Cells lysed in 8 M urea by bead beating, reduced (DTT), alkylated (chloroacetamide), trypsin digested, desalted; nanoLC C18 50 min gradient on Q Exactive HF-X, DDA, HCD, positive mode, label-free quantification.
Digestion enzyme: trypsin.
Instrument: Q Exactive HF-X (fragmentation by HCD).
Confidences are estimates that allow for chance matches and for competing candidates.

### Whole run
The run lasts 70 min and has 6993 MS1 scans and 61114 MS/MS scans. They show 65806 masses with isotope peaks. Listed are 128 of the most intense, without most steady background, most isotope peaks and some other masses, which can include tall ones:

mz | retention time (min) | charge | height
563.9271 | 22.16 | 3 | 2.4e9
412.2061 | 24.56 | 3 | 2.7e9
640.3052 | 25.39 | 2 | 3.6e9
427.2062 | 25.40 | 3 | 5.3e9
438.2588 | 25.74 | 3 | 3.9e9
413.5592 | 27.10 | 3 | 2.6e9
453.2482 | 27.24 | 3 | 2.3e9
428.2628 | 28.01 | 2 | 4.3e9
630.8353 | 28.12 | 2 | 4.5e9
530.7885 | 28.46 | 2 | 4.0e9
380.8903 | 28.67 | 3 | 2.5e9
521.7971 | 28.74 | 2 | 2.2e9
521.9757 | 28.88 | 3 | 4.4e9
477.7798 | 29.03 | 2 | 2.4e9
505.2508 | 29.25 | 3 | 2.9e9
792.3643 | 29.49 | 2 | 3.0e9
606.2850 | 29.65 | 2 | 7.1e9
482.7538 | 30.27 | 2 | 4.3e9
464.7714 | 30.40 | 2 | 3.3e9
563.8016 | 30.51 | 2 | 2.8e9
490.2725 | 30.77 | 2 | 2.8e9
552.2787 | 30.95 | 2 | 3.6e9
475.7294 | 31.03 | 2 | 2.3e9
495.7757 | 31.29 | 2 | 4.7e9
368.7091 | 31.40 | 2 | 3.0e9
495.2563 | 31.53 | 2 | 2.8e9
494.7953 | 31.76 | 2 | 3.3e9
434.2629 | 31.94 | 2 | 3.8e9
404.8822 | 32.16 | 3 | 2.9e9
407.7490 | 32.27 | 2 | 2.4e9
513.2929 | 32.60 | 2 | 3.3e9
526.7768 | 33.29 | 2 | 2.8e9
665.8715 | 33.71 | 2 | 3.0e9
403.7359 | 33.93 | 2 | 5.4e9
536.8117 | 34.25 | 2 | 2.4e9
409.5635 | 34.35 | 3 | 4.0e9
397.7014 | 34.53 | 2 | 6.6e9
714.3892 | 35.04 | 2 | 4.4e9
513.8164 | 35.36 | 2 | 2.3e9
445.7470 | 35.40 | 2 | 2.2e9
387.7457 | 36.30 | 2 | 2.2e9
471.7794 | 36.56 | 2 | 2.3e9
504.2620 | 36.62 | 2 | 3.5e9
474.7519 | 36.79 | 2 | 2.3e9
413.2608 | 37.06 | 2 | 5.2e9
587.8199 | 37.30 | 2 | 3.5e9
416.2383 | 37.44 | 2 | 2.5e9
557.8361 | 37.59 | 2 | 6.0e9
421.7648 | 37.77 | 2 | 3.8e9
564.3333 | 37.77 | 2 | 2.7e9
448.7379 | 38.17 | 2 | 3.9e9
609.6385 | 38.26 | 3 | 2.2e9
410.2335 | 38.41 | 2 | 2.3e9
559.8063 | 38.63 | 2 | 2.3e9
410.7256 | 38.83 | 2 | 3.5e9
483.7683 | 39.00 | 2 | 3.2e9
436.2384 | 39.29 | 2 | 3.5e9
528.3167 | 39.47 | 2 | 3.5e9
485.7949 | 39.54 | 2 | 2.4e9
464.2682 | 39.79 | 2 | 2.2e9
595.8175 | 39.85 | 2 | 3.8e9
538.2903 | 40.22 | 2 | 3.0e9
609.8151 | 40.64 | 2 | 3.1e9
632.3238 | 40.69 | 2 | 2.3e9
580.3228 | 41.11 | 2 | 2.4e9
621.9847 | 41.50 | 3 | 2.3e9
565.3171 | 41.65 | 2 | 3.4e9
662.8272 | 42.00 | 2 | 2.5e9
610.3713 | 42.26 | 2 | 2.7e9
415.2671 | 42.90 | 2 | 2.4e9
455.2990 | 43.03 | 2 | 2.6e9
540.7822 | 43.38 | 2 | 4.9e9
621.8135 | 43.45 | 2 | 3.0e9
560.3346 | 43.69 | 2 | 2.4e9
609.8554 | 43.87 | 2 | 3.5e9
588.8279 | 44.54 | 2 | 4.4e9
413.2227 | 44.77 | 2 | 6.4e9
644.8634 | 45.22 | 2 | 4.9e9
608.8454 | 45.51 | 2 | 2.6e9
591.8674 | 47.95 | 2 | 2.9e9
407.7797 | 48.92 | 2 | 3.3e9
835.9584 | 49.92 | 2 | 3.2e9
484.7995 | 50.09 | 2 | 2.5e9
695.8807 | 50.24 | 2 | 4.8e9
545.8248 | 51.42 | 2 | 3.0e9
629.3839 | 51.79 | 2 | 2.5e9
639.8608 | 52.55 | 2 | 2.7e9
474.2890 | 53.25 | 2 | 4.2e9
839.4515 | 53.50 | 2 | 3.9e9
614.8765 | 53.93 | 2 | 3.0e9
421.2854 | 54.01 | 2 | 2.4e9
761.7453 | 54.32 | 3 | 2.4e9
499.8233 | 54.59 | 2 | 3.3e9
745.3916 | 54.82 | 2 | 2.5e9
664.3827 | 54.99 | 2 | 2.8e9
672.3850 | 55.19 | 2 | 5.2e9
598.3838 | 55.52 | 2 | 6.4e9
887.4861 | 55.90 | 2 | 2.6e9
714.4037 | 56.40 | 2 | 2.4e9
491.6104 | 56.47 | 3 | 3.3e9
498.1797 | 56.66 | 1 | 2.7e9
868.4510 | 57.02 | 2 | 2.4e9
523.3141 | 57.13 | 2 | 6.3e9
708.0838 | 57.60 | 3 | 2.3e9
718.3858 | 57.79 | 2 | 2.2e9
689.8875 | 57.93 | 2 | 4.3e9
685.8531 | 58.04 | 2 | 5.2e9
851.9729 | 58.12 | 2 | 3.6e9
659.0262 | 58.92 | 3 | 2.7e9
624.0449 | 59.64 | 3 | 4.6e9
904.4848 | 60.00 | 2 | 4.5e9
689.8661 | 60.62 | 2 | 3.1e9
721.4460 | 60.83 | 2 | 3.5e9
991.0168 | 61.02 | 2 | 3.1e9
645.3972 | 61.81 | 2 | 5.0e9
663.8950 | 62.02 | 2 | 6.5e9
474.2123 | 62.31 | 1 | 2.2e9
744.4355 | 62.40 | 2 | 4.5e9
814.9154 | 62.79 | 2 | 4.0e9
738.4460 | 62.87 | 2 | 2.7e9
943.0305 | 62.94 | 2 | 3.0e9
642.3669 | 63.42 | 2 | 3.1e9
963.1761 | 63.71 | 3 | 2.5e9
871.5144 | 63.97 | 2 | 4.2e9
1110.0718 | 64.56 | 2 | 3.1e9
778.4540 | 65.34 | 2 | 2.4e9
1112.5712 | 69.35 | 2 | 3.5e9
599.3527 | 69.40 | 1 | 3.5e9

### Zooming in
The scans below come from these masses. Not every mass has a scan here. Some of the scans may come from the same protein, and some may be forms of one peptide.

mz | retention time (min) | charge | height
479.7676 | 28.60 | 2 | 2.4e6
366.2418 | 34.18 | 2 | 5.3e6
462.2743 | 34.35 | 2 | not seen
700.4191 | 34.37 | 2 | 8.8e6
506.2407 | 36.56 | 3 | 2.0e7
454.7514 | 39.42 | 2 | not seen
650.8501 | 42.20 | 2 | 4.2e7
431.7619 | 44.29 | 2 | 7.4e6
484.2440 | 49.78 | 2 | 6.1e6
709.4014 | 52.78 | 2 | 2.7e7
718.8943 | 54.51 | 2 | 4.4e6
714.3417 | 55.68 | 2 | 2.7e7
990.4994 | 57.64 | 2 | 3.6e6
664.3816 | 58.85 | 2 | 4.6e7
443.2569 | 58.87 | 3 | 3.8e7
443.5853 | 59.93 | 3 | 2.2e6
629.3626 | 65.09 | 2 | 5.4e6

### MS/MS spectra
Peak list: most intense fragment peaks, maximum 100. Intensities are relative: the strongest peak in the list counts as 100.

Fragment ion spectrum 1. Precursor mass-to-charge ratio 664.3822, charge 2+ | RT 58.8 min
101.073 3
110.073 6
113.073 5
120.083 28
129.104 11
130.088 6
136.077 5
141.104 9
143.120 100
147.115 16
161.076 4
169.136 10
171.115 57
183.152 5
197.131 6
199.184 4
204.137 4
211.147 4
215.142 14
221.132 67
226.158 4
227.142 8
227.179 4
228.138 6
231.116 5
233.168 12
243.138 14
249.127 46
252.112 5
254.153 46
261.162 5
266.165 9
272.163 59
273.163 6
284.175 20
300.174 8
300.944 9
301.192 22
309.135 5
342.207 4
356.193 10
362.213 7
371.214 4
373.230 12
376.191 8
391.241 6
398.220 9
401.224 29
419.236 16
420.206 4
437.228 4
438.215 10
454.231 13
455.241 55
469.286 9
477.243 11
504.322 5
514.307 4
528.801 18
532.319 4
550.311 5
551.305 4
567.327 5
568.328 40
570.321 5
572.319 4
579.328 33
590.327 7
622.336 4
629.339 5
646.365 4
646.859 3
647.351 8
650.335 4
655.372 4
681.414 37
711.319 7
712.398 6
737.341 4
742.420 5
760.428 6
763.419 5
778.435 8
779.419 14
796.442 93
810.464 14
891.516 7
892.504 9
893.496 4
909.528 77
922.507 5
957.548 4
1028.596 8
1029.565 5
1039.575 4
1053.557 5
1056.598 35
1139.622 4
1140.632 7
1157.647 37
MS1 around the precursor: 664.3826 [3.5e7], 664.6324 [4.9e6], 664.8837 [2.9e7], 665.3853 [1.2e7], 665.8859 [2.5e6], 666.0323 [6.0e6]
Identified fragments: 147.115 y1 +K; 284.175 y2 +H; 398.220 y3 +N; 455.241 y4 +G; 568.328 y5 +L; 681.414 y6 +L; 796.442 y7 +D; 909.528 y8 +L; 1056.598 y9 +F; 528.801 y9++; 1157.647 y10 +T; 579.328 y10++; 171.115 b2 +GI; 272.163 b3 +T; 419.236 b4 +F; 532.319 b5 +L; 647.351 b6 +D; 760.428 b7 +L; 129.104 y1-H2O; 130.088 y1-NH3; 266.165 y2-H2O; 437.228 y4-H2O; 438.215 y4-NH3; 551.305 y5-NH3; 778.435 y7-H2O; 779.419 y7-NH3; 891.516 y8-H2O; 892.504 y8-NH3; 1039.575 y9-NH3; 570.321 y10-H2O++; 254.153 b3-H2O; 401.224 b4-H2O; 514.307 b5-H2O; 629.339 b6-H2O; 742.420 b7-H2O; 143.120 a2; 391.241 a4; 504.322 a5; 655.372 precursor-H2O++; 197.131 int. IT-H2O; 199.184 int. LL-CO; 215.142 int. IT; 221.132 int. TF-CO; 227.179 int. LL; 231.116 int. TF-H2O; 233.168 int. FL-CO; 249.127 int. TF; 252.112 int. NH; 261.162 int. FL; 309.135 int. GNH; 342.207 int. LDL; 362.213 int. ITF; 376.191 int. FLD; 477.243 int. TFLD; 110.073 imm H; 120.083 imm F
Ranked matches:
#1 GITFLDLLGNHK (0.99)

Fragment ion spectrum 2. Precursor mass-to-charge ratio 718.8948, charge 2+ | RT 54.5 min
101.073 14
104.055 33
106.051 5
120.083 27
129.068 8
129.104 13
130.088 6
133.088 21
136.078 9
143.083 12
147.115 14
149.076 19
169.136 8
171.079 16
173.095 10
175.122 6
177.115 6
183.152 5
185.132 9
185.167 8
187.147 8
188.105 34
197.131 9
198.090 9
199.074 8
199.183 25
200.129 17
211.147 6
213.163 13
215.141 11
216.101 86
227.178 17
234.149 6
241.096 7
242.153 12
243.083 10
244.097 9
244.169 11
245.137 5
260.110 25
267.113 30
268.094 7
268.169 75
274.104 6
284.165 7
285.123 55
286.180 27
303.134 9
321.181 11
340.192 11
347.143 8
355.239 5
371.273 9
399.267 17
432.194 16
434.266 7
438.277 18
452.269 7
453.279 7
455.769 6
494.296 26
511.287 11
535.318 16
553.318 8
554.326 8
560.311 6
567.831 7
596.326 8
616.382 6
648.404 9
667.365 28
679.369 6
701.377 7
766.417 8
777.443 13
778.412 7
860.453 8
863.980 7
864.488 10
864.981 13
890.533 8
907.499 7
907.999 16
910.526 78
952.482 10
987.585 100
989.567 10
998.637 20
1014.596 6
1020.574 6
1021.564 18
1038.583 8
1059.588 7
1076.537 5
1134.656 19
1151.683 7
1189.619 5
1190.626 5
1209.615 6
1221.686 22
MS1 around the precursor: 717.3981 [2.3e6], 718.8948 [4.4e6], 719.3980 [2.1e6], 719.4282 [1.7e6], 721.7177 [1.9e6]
Identified fragments: 147.115 y1 +K; 234.149 y2 +S; 321.181 y3 +S; 434.266 y4 +I; 535.318 y5 +T; 648.404 y6 +I; 777.443 y7 +E; 890.533 y8 +L; 987.585 y9 +P; 494.296 y9++; 1134.656 y10 +F; 567.831 y10++; 1221.686 y11 +S; 216.101 b2 +NT; 303.134 b3 +S; 129.104 y1-H2O; 130.088 y1-NH3; 198.090 b2-H2O; 199.074 b2-NH3; 285.123 b3-H2O; 432.194 b4-H2O; 188.105 a2; 340.192 int. PLE; 453.279 int. PLEI; 554.326 int. PLEIT; 120.083 imm F
Ranked matches:
#1 NTSFPLEITISSK (0.99)

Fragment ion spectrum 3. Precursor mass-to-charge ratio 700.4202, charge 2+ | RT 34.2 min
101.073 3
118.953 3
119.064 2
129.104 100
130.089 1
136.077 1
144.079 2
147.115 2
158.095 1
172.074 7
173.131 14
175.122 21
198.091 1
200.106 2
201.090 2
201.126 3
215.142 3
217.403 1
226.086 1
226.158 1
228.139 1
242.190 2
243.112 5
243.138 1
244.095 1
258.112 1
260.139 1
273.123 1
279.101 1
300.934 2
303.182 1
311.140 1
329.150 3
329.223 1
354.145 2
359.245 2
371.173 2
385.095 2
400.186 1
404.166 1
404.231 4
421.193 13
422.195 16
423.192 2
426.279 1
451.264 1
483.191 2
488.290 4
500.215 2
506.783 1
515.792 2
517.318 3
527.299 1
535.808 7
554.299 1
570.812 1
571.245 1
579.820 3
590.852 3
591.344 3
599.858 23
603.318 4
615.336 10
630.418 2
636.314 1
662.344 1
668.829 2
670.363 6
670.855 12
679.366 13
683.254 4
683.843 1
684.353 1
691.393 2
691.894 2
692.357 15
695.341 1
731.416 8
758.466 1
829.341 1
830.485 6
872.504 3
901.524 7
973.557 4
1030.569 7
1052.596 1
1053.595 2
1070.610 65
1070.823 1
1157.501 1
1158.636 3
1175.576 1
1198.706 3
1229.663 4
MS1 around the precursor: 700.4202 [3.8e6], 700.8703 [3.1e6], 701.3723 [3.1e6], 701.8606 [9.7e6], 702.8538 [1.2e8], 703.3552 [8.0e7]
Identified fragments: 147.115 y1 +K; 731.416 y6; 830.485 y7 +V; 901.524 y8 +A; 451.264 y8++; 1030.569 y9 +E; 515.792 y9++; 1158.636 y10 +Q; 579.820 y10++; 242.190 b2 +KI; 130.089 y1-NH3; 506.783 y9-H2O++; 570.812 y10-H2O++; 691.393 precursor-H2O++; 691.894 precursor-NH3++
Ranked matches:
#1 KIQEAVDLLKDK (0.40)

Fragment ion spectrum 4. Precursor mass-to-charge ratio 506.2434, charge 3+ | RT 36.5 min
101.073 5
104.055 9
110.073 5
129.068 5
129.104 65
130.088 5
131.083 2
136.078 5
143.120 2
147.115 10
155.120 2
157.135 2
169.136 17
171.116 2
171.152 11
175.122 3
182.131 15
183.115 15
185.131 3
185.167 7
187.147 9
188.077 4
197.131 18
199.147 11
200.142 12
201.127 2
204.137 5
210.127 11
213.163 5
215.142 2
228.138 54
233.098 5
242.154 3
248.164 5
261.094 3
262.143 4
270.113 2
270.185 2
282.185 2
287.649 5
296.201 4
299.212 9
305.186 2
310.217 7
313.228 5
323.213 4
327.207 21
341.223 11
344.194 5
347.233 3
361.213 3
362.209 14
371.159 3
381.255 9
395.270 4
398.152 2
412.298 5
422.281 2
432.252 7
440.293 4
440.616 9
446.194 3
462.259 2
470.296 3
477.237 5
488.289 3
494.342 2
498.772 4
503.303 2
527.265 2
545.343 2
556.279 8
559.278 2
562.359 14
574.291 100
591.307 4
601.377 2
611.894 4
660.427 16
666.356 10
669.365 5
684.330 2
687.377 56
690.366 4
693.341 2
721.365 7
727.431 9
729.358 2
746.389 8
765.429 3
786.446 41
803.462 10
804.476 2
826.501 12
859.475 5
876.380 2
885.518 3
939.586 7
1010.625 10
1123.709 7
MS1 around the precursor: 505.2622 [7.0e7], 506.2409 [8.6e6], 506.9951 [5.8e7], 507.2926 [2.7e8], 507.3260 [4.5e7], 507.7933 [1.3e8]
Identified fragments: 175.122 y1 +R; 503.303 y4 +NTI; 746.389 y6 +NE; 859.475 y7 +I; 498.772 y8++ +H; 693.341 y11++ +EME; 261.094 b2 +ME; 729.358 y6-NH3; 684.330 y11-H2O++; 233.098 a2; 104.055 imm M; 110.073 imm H
Ranked matches:
#1 MEMEHINENTIR (0.90)
Likely interfering peptide: AKPVIAIVGRPNVGK [z=3] - 147.115 y1; 200.142 b2; 204.137 y2; 727.431 y7; 826.501 y8; 939.586 y9; 1010.625 y10; 1123.709 y11

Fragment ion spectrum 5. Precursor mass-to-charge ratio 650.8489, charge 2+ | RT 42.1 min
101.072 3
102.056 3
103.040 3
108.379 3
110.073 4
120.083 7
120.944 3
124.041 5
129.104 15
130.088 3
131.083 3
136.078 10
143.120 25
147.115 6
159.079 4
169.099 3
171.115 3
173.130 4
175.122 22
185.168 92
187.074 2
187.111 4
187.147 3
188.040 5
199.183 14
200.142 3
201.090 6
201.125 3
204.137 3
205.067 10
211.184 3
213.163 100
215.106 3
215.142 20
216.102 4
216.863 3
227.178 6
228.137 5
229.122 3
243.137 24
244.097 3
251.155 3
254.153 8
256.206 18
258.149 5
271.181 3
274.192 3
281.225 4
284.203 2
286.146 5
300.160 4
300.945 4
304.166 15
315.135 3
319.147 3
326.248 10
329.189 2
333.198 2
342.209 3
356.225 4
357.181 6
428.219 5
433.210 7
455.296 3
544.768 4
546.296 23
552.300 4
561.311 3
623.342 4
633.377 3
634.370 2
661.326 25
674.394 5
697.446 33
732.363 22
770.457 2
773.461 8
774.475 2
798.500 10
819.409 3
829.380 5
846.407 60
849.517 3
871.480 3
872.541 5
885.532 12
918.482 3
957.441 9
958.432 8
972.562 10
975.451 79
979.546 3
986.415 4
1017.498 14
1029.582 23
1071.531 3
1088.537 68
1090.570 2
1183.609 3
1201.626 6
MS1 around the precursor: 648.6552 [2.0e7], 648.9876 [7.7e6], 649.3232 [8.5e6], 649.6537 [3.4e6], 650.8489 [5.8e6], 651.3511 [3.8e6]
Identified fragments: 175.122 y1 +R; 304.166 y2 +E; 433.210 y3 +E; 546.296 y4 +L; 661.326 y5 +D; 732.363 y6 +A; 846.407 y7 +N; 975.451 y8 +E; 1088.537 y9 +I; 544.768 y9++; 1201.626 y10 +L; 213.163 b2 +VL; 326.248 b3 +I; 455.296 b4 +E; 829.380 y7-NH3; 957.441 y8-H2O; 958.432 y8-NH3; 1183.609 y10-H2O; 623.342 b6-NH3; 185.168 a2; 159.079 int. AD-CO; 187.074 int. AD; 199.183 int. LI-CO; 201.125 int. DL-CO; 215.142 int. IE-CO; 216.102 int. EN-CO; 227.178 int. LI; 229.122 int. DL; 243.137 int. IE; 244.097 int. EN; 300.160 int. ADL; 315.135 int. ENA; 356.225 int. LIE; 357.181 int. IEN; 428.219 int. IENA; 102.056 imm E
Ranked matches:
#1 VLIENADLEER (0.99)

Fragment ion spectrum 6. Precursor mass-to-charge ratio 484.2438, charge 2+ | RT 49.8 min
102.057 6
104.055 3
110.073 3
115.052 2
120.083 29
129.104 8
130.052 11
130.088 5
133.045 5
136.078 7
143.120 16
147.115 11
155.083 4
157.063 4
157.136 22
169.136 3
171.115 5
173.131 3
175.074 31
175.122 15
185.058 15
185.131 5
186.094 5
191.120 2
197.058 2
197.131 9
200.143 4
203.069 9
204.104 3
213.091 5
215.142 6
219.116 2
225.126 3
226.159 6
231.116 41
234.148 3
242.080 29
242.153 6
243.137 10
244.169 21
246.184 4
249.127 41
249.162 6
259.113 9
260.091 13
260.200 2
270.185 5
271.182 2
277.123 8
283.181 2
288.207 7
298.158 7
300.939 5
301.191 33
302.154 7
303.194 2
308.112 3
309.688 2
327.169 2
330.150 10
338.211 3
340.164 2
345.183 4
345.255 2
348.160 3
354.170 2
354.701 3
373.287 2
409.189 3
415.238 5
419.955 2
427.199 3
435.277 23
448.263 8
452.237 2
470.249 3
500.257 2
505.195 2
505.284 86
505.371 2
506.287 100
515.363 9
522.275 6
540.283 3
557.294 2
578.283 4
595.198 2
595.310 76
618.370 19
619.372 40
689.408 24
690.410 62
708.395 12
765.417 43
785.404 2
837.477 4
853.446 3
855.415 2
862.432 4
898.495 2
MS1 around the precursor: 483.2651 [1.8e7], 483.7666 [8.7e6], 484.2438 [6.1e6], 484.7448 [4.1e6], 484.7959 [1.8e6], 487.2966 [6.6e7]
Identified fragments: 175.122 y1 +R; 288.207 y2 +L; 435.277 y3 +F; 595.310 y4 +C(cam); 298.158 y4++; 708.395 y5 +L; 354.701 y5++; 765.417 y6 +G; 203.069 b2 +DS; 260.091 b3 +G; 271.182 y2-NH3; 578.283 y4-NH3; 185.058 b2-H2O; 242.080 b3-H2O; 175.074 a2; 120.083 imm F; 133.045 imm C(cam)
Ranked matches:
#1 DSGLC(cam)FLR (0.99)
Likely interfering peptide: EFAIGFGPK [z=2] - 147.115 y1; 244.169 y2; 277.123 b2; 301.191 y3; 348.160 b3; 448.263 y4; 505.284 y5; 618.370 y6; 689.408 y7

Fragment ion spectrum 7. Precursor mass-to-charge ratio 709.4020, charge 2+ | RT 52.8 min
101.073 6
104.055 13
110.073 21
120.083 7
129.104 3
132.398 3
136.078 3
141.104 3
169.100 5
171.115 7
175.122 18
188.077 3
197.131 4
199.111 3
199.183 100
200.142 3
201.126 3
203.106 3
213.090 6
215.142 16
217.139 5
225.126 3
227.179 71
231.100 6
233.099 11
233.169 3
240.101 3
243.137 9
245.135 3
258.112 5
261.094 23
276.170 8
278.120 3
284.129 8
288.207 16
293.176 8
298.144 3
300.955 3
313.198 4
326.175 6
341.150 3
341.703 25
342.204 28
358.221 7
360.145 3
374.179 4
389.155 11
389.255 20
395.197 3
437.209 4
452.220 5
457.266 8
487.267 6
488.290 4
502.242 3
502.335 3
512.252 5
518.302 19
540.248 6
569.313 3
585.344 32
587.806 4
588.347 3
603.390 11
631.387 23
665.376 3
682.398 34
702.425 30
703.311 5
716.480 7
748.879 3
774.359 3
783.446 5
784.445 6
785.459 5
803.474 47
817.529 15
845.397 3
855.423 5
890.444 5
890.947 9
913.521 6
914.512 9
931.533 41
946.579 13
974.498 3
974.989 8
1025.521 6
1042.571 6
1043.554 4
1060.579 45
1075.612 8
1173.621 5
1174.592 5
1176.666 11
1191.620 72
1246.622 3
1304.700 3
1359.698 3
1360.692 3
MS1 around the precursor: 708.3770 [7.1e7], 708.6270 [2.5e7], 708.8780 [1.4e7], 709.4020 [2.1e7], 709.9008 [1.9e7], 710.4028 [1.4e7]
Identified fragments: 175.122 y1 +R; 276.170 y2 +T; 389.255 y3 +L; 518.302 y4 +E; 631.387 y5 +L; 702.425 y6 +A; 803.474 y7 +T; 931.533 y8 +Q; 1060.579 y9 +E; 1191.620 y10 +M; 1304.700 y11 +I; 227.179 b2 +LI; 358.221 b3 +M; 487.267 b4 +E; 785.459 y7-H2O; 913.521 y8-H2O; 914.512 y8-NH3; 457.266 y8-H2O++; 1042.571 y9-H2O; 1043.554 y9-NH3; 1173.621 y10-H2O; 1174.592 y10-NH3; 587.806 y10-NH3++; 199.183 a2; 197.131 int. LT-H2O; 215.142 int. LT; 217.139 int. IM-CO; 225.126 int. LE-H2O; 233.099 int. ME-CO; 240.101 int. EQ-H2O; 243.137 int. LE; 245.135 int. IM; 258.112 int. EQ; 261.094 int. ME; 374.179 int. IME; 389.155 int. MEQ; 502.242 int. IMEQ; 101.073 imm Q; 104.055 imm M
Ranked matches:
#1 LIMEQTALELTR (0.99)
Likely interfering peptide: VSDTHYAATWLLHPDAPAVTPPAEIR [z=4] - 288.207 y2; 488.290 y4; 540.248 b5; 585.344 y5; 682.398 y6; 703.311 b6; 783.446 y7; 845.397 b8

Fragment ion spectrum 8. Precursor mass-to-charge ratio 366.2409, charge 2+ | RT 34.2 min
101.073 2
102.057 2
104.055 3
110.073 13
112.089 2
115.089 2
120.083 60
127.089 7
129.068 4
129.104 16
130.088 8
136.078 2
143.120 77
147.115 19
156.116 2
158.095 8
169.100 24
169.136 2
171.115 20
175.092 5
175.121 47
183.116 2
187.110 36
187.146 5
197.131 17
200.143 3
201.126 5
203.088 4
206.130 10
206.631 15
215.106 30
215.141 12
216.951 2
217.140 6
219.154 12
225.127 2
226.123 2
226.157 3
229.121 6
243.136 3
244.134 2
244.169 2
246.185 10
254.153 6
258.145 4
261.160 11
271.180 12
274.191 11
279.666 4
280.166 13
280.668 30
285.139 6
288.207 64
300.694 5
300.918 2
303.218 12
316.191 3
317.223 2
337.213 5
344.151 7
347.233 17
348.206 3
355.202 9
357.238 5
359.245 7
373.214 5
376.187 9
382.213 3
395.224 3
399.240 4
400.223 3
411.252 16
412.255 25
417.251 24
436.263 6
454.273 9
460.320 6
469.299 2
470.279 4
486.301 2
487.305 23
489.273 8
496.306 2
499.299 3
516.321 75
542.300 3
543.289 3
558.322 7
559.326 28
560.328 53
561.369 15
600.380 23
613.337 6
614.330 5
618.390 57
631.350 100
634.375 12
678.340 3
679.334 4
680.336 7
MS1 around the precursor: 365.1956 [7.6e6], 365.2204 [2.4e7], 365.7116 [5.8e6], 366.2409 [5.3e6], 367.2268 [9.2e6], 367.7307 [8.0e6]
Identified fragments: 147.115 y1 +K; 246.185 y2 +V; 347.233 y3 +T; 460.320 y4 +I; 561.369 y5 +T; 618.390 y6 +G; 171.115 b2 +LG; 486.301 b5 +TIT; 129.104 y1-H2O; 130.088 y1-NH3; 600.380 y6-H2O; 300.694 y6-H2O++; 254.153 b3-H2O; 143.120 a2; 244.169 a3; 357.238 precursor-H2O++; 316.191 int. TIT; 373.214 int. GTIT
Ranked matches:
#1 LGTITVK (0.99)

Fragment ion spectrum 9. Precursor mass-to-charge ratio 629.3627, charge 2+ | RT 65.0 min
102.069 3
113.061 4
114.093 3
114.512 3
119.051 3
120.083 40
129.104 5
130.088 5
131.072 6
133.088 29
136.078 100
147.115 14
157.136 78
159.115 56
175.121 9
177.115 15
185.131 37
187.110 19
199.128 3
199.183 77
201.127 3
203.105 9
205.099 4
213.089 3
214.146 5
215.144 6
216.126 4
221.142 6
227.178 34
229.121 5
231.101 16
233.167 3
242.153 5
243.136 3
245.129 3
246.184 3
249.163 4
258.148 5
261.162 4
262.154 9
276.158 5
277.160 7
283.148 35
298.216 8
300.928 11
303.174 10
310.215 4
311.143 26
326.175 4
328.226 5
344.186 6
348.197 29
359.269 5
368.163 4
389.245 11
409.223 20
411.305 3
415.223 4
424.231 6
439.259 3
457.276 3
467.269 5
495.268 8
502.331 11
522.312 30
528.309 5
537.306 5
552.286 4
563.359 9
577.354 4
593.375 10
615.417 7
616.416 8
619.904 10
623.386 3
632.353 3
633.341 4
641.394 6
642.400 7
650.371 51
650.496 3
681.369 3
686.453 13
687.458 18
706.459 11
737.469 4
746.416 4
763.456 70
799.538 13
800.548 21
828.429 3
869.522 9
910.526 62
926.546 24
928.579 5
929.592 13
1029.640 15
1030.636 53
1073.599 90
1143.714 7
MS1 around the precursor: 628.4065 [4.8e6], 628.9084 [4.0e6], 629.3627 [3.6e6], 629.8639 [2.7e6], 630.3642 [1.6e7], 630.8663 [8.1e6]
Identified fragments: 175.121 y1 +R; 262.154 y2 +S; 409.223 y3 +F; 522.312 y4 +I; 650.371 y5 +Q; 763.456 y6 +L; 910.526 y7 +F; 1073.599 y8 +Y; 537.306 y8++; 185.131 b2 +AI; 348.197 b3 +Y; 495.268 b4 +F; 245.129 y2-NH3; 633.341 y5-NH3; 157.136 a2; 467.269 a4; 233.167 int. FL-CO; 242.153 int. LQ; 249.163 int. IY-CO; 261.162 int. FL; 277.160 int. IY; 283.148 int. YF-CO; 311.143 int. YF; 424.231 int. IYF; 552.286 int. YFLQ; 120.083 imm F; 136.078 imm Y
Ranked matches:
#1 AIYFLQIFSR (0.99)
Likely interfering peptide: LLTELALLLEK [z=2] - 147.115 y1; 227.178 b2; 276.158 y2; 328.226 b3; 389.245 y3; 502.331 y4; 615.417 y5; 641.394 b6; 686.453 y6; 799.538 y7; 928.579 y8

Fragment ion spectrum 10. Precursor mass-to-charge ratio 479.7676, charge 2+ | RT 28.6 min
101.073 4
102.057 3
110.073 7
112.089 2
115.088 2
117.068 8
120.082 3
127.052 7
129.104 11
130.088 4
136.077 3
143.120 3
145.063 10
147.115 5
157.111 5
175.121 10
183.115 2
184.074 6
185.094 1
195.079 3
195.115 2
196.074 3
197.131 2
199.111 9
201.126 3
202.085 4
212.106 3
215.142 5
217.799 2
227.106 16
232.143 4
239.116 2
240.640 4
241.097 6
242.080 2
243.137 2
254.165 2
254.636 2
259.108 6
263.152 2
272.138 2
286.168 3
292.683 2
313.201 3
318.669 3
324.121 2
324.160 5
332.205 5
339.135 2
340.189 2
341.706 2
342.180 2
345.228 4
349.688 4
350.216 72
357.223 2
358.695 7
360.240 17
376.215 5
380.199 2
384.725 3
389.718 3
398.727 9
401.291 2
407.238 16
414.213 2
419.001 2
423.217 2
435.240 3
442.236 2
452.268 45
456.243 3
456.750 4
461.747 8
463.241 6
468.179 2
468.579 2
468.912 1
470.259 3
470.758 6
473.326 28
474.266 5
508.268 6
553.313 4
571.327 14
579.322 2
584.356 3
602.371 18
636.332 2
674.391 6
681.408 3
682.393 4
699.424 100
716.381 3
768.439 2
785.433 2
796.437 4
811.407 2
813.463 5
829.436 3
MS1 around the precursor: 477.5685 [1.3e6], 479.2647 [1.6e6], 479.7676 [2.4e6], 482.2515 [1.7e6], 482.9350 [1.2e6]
Identified fragments: none
Ranked matches: no peptide assigned

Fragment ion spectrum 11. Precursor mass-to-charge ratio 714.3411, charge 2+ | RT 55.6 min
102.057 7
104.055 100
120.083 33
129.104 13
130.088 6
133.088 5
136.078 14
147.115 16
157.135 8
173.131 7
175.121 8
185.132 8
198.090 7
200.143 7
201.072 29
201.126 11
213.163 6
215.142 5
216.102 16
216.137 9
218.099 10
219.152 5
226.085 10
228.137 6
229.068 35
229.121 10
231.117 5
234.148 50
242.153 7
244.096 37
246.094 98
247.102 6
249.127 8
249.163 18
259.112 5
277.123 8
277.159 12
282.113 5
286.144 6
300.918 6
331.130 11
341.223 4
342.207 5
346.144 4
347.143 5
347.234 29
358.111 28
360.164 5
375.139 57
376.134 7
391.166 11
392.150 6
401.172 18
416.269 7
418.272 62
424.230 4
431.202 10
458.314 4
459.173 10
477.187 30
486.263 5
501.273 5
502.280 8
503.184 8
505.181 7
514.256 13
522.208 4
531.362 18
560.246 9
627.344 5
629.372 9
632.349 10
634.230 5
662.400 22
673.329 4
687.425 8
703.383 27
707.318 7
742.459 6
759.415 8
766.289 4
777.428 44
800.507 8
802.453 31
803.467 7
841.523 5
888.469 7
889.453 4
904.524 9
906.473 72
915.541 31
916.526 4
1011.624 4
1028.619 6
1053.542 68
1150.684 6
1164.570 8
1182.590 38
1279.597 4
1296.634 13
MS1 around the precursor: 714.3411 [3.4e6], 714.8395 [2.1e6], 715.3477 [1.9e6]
Identified fragments: 147.115 y1 +K; 234.148 y2 +S; 347.234 y3 +L; 418.272 y4 +A; 531.362 y5 +I; 662.400 y6 +M; 777.428 y7 +D; 906.473 y8 +E; 1053.542 y9 +F; 1182.590 y10 +E; 1296.634 y11 +N; 246.094 b2 +MN; 375.139 b3 +E; 522.208 b4 +F; 766.289 b6 +ED; 129.104 y1-H2O; 130.088 y1-NH3; 216.137 y2-H2O; 759.415 y7-H2O; 888.469 y8-H2O; 889.453 y8-NH3; 1164.570 y10-H2O; 1279.597 y11-NH3; 229.068 b2-NH3; 358.111 b3-NH3; 505.181 b4-NH3; 634.230 b5-NH3; 218.099 a2; 347.143 a3; 157.135 int. IA-CO; 173.131 int. LS-CO; 185.132 int. IA; 201.126 int. LS; 216.102 int. NE-CO; 226.085 int. NE-H2O; 244.096 int. NE; 249.127 int. EF-CO; 259.112 int. EF-H2O; 277.123 int. EF; 360.164 int. DMI; 391.166 int. NEF; 392.150 int. FED; 431.202 int. DMIA; 102.057 imm E; 104.055 imm M; 120.083 imm F
Ranked matches:
#1 MNEFEDMIALSK (0.99)
Likely interfering peptide: GDLDILVATDVAAR [z=2] - 175.121 y1; 286.144 b3; 401.172 b4; 416.269 y4; 514.256 b5; 627.344 b6; 632.349 y6; 703.383 y7; 802.453 y8; 915.541 y9; 1028.619 y10

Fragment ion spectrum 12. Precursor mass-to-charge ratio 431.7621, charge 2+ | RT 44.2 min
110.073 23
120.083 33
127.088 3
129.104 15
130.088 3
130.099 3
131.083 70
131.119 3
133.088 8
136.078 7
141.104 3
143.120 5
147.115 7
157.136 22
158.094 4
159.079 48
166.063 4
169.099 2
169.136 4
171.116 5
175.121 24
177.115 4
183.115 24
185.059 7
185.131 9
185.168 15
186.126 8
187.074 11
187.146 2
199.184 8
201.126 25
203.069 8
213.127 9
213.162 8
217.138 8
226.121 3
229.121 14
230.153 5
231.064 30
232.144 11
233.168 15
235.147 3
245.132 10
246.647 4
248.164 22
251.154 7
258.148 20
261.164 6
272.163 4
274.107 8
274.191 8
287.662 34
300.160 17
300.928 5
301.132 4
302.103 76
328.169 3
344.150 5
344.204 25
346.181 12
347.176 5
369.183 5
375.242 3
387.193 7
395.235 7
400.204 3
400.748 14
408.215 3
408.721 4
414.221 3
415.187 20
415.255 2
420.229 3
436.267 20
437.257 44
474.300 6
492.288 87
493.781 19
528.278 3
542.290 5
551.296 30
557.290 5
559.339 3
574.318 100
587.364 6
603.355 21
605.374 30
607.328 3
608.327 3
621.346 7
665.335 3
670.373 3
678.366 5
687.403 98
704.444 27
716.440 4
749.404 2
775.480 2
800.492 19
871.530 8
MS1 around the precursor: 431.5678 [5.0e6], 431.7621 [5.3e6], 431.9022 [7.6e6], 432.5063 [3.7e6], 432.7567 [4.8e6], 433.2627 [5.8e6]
Identified fragments: 147.115 y1 +K; 248.164 y2 +T; 395.235 y3 +F; 492.288 y4 +P; 246.647 y4++; 605.374 y5 +L; 704.444 y6 +V; 775.480 y7 +A; 159.079 b2 +SA; 258.148 b3 +V; 129.104 y1-H2O; 130.088 y1-NH3; 587.364 y5-H2O; 131.083 a2; 230.153 a3; 328.169 int. PFT-H2O; 346.181 int. PFT; 120.083 imm F
Ranked matches:
#1 SAVLPFTK (0.99)

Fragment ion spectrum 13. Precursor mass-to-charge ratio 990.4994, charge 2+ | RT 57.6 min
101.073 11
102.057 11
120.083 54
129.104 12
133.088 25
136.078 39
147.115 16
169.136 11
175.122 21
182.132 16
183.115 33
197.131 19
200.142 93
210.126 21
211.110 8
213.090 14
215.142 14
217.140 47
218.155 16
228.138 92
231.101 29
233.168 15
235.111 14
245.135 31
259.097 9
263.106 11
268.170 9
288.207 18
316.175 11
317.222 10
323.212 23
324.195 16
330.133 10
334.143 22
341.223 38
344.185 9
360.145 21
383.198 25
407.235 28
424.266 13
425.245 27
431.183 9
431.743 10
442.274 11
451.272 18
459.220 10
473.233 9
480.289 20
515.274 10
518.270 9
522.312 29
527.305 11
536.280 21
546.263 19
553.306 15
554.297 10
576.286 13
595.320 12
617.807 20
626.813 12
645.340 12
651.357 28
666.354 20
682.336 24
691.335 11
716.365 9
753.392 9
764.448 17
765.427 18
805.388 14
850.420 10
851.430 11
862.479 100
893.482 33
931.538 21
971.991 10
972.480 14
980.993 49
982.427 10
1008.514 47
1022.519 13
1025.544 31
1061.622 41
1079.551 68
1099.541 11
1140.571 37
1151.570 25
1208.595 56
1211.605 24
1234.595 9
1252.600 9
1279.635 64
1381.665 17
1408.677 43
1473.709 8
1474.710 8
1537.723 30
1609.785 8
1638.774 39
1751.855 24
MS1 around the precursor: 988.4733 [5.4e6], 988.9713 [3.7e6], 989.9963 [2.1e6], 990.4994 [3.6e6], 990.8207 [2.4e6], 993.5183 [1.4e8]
Identified fragments: 175.122 y1 +R; 288.207 y2 +L; 451.272 y3 +Y; 522.312 y4 +A; 651.357 y5 +E; 764.448 y6 +I; 893.482 y7 +E; 1008.514 y8 +D; 1079.551 y9 +A; 1208.595 y10 +E; 1279.635 y11 +A; 1408.677 y12 +E; 1537.723 y13 +E; 1638.774 y14 +T; 1751.855 y15 +L; 228.138 b2 +QV; 341.223 b3 +L; 442.274 b4 +T; 210.126 b2-H2O; 211.110 b2-NH3; 323.212 b3-H2O; 324.195 b3-NH3; 424.266 b4-H2O; 425.245 b4-NH3; 553.306 b5-H2O; 753.392 b7-H2O; 101.073 a1; 200.142 a2; 980.993 precursor-H2O++; 197.131 int. LT-H2O; 213.090 int. TE-H2O; 215.142 int. LT; 231.101 int. TE; 235.111 int. AY; 259.097 int. EE; 330.133 int. EEA; 344.185 int. LTE; 360.145 int. TEE; 431.183 int. TEEA; 473.233 int. LTEE; 102.057 imm E; 136.078 imm Y
Ranked matches:
#1 QVLTEEAEADEIEAYLR selected as M+1 (0.99)

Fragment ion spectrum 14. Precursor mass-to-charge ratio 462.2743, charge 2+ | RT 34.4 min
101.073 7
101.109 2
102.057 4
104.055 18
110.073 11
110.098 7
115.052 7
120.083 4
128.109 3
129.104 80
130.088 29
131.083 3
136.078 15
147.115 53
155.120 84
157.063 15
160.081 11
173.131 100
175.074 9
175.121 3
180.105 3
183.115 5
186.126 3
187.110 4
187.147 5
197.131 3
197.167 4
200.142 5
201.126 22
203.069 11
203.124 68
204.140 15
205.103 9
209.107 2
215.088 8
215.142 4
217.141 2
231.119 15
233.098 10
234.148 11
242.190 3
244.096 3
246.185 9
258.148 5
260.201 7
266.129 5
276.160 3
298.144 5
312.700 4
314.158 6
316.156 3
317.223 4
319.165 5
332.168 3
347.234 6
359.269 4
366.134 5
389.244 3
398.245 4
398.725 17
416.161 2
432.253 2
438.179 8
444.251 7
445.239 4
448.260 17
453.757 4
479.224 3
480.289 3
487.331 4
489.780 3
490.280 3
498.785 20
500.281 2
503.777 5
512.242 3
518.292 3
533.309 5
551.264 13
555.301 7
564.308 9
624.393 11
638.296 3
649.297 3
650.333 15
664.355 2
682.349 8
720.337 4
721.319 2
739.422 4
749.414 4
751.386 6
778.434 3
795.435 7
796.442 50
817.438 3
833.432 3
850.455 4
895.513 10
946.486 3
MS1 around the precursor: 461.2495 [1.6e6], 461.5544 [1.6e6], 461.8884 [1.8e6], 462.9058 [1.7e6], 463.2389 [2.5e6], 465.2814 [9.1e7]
Identified fragments: 147.115 y1 +K; 204.140 y2 +G; 317.223 y3 +I; 480.289 y4 +Y; 682.349 y6 +SD; 795.435 y7 +L; 242.190 b2 +KL; 444.251 b4 +SD; 129.104 y1-H2O; 130.088 y1-NH3; 186.126 y2-H2O; 187.110 y2-NH3; 101.109 a1; 453.757 precursor-NH3++; 136.078 imm Y
Ranked matches:
#1 KLSDYIGK (0.80)
#2 KLSDYLGK (0.05)
These differ only by I and L, which have the same mass.

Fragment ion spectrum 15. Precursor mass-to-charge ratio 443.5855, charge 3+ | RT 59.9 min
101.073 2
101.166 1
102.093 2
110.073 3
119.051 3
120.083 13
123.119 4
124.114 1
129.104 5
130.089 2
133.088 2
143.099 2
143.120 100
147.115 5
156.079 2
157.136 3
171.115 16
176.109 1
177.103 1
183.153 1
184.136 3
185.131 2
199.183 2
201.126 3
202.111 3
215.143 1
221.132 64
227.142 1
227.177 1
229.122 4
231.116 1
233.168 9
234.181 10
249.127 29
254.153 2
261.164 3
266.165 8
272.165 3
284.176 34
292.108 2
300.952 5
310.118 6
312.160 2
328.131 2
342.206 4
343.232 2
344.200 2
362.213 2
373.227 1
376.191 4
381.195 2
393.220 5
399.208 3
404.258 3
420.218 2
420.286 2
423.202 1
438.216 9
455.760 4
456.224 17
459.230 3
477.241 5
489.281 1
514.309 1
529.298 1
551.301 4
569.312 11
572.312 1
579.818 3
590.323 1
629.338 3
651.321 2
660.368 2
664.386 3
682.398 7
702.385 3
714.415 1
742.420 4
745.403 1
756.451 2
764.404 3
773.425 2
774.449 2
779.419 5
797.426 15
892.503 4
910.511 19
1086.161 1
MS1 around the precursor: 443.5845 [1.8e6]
Relative to scan 1, the neutral mass is about 0.98 Da heavier. The peaks in common include scan 1's b2, b3, y1 and y2. Moved by the same mass: that scan's y3 to 399.208, y4 to 456.224, y5 to 569.312, y6 to 682.398, y7 to 797.426.
Identified fragments: 147.115 y1 +K; 284.176 y2 +H; 399.208 y3 +N(deam); 456.224 y4 +G; 569.312 y5 +L; 682.398 y6 +L; 797.426 y7 +D; 910.511 y8 +L; 455.760 y8++; 529.298 y9++ +F; 579.818 y10++ +T; 171.115 b2 +GI; 272.165 b3 +T; 129.104 y1-H2O; 130.089 y1-NH3; 266.165 y2-H2O; 381.195 y3-H2O; 438.216 y4-H2O; 779.419 y7-H2O; 892.503 y8-H2O; 254.153 b3-H2O; 514.309 b5-H2O; 629.338 b6-H2O; 742.420 b7-H2O; 143.120 a2; 199.183 int. LL-CO; 201.126 int. LD-CO; 215.143 int. IT; 221.132 int. TF-CO; 227.177 int. LL; 229.122 int. LD; 231.116 int. TF-H2O; 233.168 int. FL-CO; 249.127 int. TF; 261.164 int. FL; 310.118 int. GN(deam)H; 342.206 int. LDL; 344.200 int. ITF-H2O; 362.213 int. ITF; 376.191 int. FLD; 423.202 int. LGN(deam)H; 477.241 int. TFLD; 489.281 int. FLDL; 110.073 imm H; 120.083 imm F
Ranked matches:
#1 GITFLDLLGN(deam)HK (0.99)

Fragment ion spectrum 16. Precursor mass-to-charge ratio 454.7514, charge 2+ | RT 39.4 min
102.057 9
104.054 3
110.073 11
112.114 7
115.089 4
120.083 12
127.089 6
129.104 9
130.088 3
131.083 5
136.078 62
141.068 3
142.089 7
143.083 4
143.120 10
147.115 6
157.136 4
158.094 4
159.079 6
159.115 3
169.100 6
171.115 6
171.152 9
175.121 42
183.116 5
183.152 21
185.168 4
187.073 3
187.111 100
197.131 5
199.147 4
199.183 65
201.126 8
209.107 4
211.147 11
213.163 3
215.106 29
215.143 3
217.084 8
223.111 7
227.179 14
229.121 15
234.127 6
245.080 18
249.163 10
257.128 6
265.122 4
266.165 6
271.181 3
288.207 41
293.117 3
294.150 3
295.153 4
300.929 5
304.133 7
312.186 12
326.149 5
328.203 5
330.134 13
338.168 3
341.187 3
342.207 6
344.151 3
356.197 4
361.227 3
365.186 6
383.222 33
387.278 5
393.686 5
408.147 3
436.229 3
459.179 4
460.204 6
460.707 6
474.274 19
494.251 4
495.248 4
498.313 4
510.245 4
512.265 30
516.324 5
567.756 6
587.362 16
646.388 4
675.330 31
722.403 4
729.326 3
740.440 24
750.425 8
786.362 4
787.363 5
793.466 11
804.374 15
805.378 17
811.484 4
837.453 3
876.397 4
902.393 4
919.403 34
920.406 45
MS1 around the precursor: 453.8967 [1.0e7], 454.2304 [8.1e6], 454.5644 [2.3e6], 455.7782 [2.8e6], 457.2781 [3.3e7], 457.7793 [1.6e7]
Identified fragments: 175.121 y1 +R; 288.207 y2 +I; 474.274 y4 +AD; 587.362 y5 +I; 750.425 y6 +Y; 837.453 y7 +S; 159.079 b2 +AS; 158.094 y1-NH3; 271.181 y2-NH3; 141.068 b2-H2O; 304.133 b3-H2O; 131.083 a2; 294.150 a3; 136.078 imm Y
Ranked matches:
#1 ASYIADIR (0.99)
Likely interfering peptide: LLDVDEYEAHR [z=3] - 227.179 b2; 342.207 b3; 383.222 y3; 512.265 y4; 675.330 y5; 804.374 y6; 919.403 y7

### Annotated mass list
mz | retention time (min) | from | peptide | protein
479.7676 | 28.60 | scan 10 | no label | -
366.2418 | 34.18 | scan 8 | LGTITVK | recO
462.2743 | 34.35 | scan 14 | KLSDYIGK (I or L uncertain) | recF
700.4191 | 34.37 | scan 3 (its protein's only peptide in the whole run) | KIQEAVDLLKDK (only a guess) | MurR/RpiR family transcriptional regulator (A0AAW9K3G3), if the peptide is right (rests on one peptide)
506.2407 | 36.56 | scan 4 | MEMEHINENTIR | mecA
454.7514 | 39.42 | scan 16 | ASYIADIR | recO
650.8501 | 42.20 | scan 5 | VLIENADLEER | mecA
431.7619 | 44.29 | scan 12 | SAVLPFTK | recO
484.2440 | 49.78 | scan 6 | DSGLC(cam)FLR | recO
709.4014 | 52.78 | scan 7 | LIMEQTALELTR | mecA
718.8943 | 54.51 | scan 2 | NTSFPLEITISSK | recF
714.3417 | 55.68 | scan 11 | MNEFEDMIALSK | mecA
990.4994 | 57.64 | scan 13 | QVLTEEAEADEIEAYLR selected as M+1 | mecA
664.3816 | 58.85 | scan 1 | GITFLDLLGNHK | mecA
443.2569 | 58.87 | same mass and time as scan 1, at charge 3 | GITFLDLLGNHK | mecA
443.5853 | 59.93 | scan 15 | GITFLDLLGN(deam)HK | mecA
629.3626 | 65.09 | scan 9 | AIYFLQIFSR | recO

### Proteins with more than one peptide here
- Scans 1, 4, 5, 7, 11, 13 and 15: 6 peptides of Adapter protein MecA (mecA, A0A2R7ZZA9). These scans cover residues 1-35, 106-122, 135-146 and 207-218 of its 222 residues.
- Scans 2 and 14: 2 peptides of DNA replication and repair protein RecF (recF, A0A2R8A4S7). These scans cover residues 78-90 and 103-110 of its 373 residues.
- Scans 6, 8, 9, 12 and 16: 5 peptides of DNA repair protein RecO (recO, A0AAW8RA36). These scans cover residues 50-73, 193-202 and 208-214 of its 262 residues.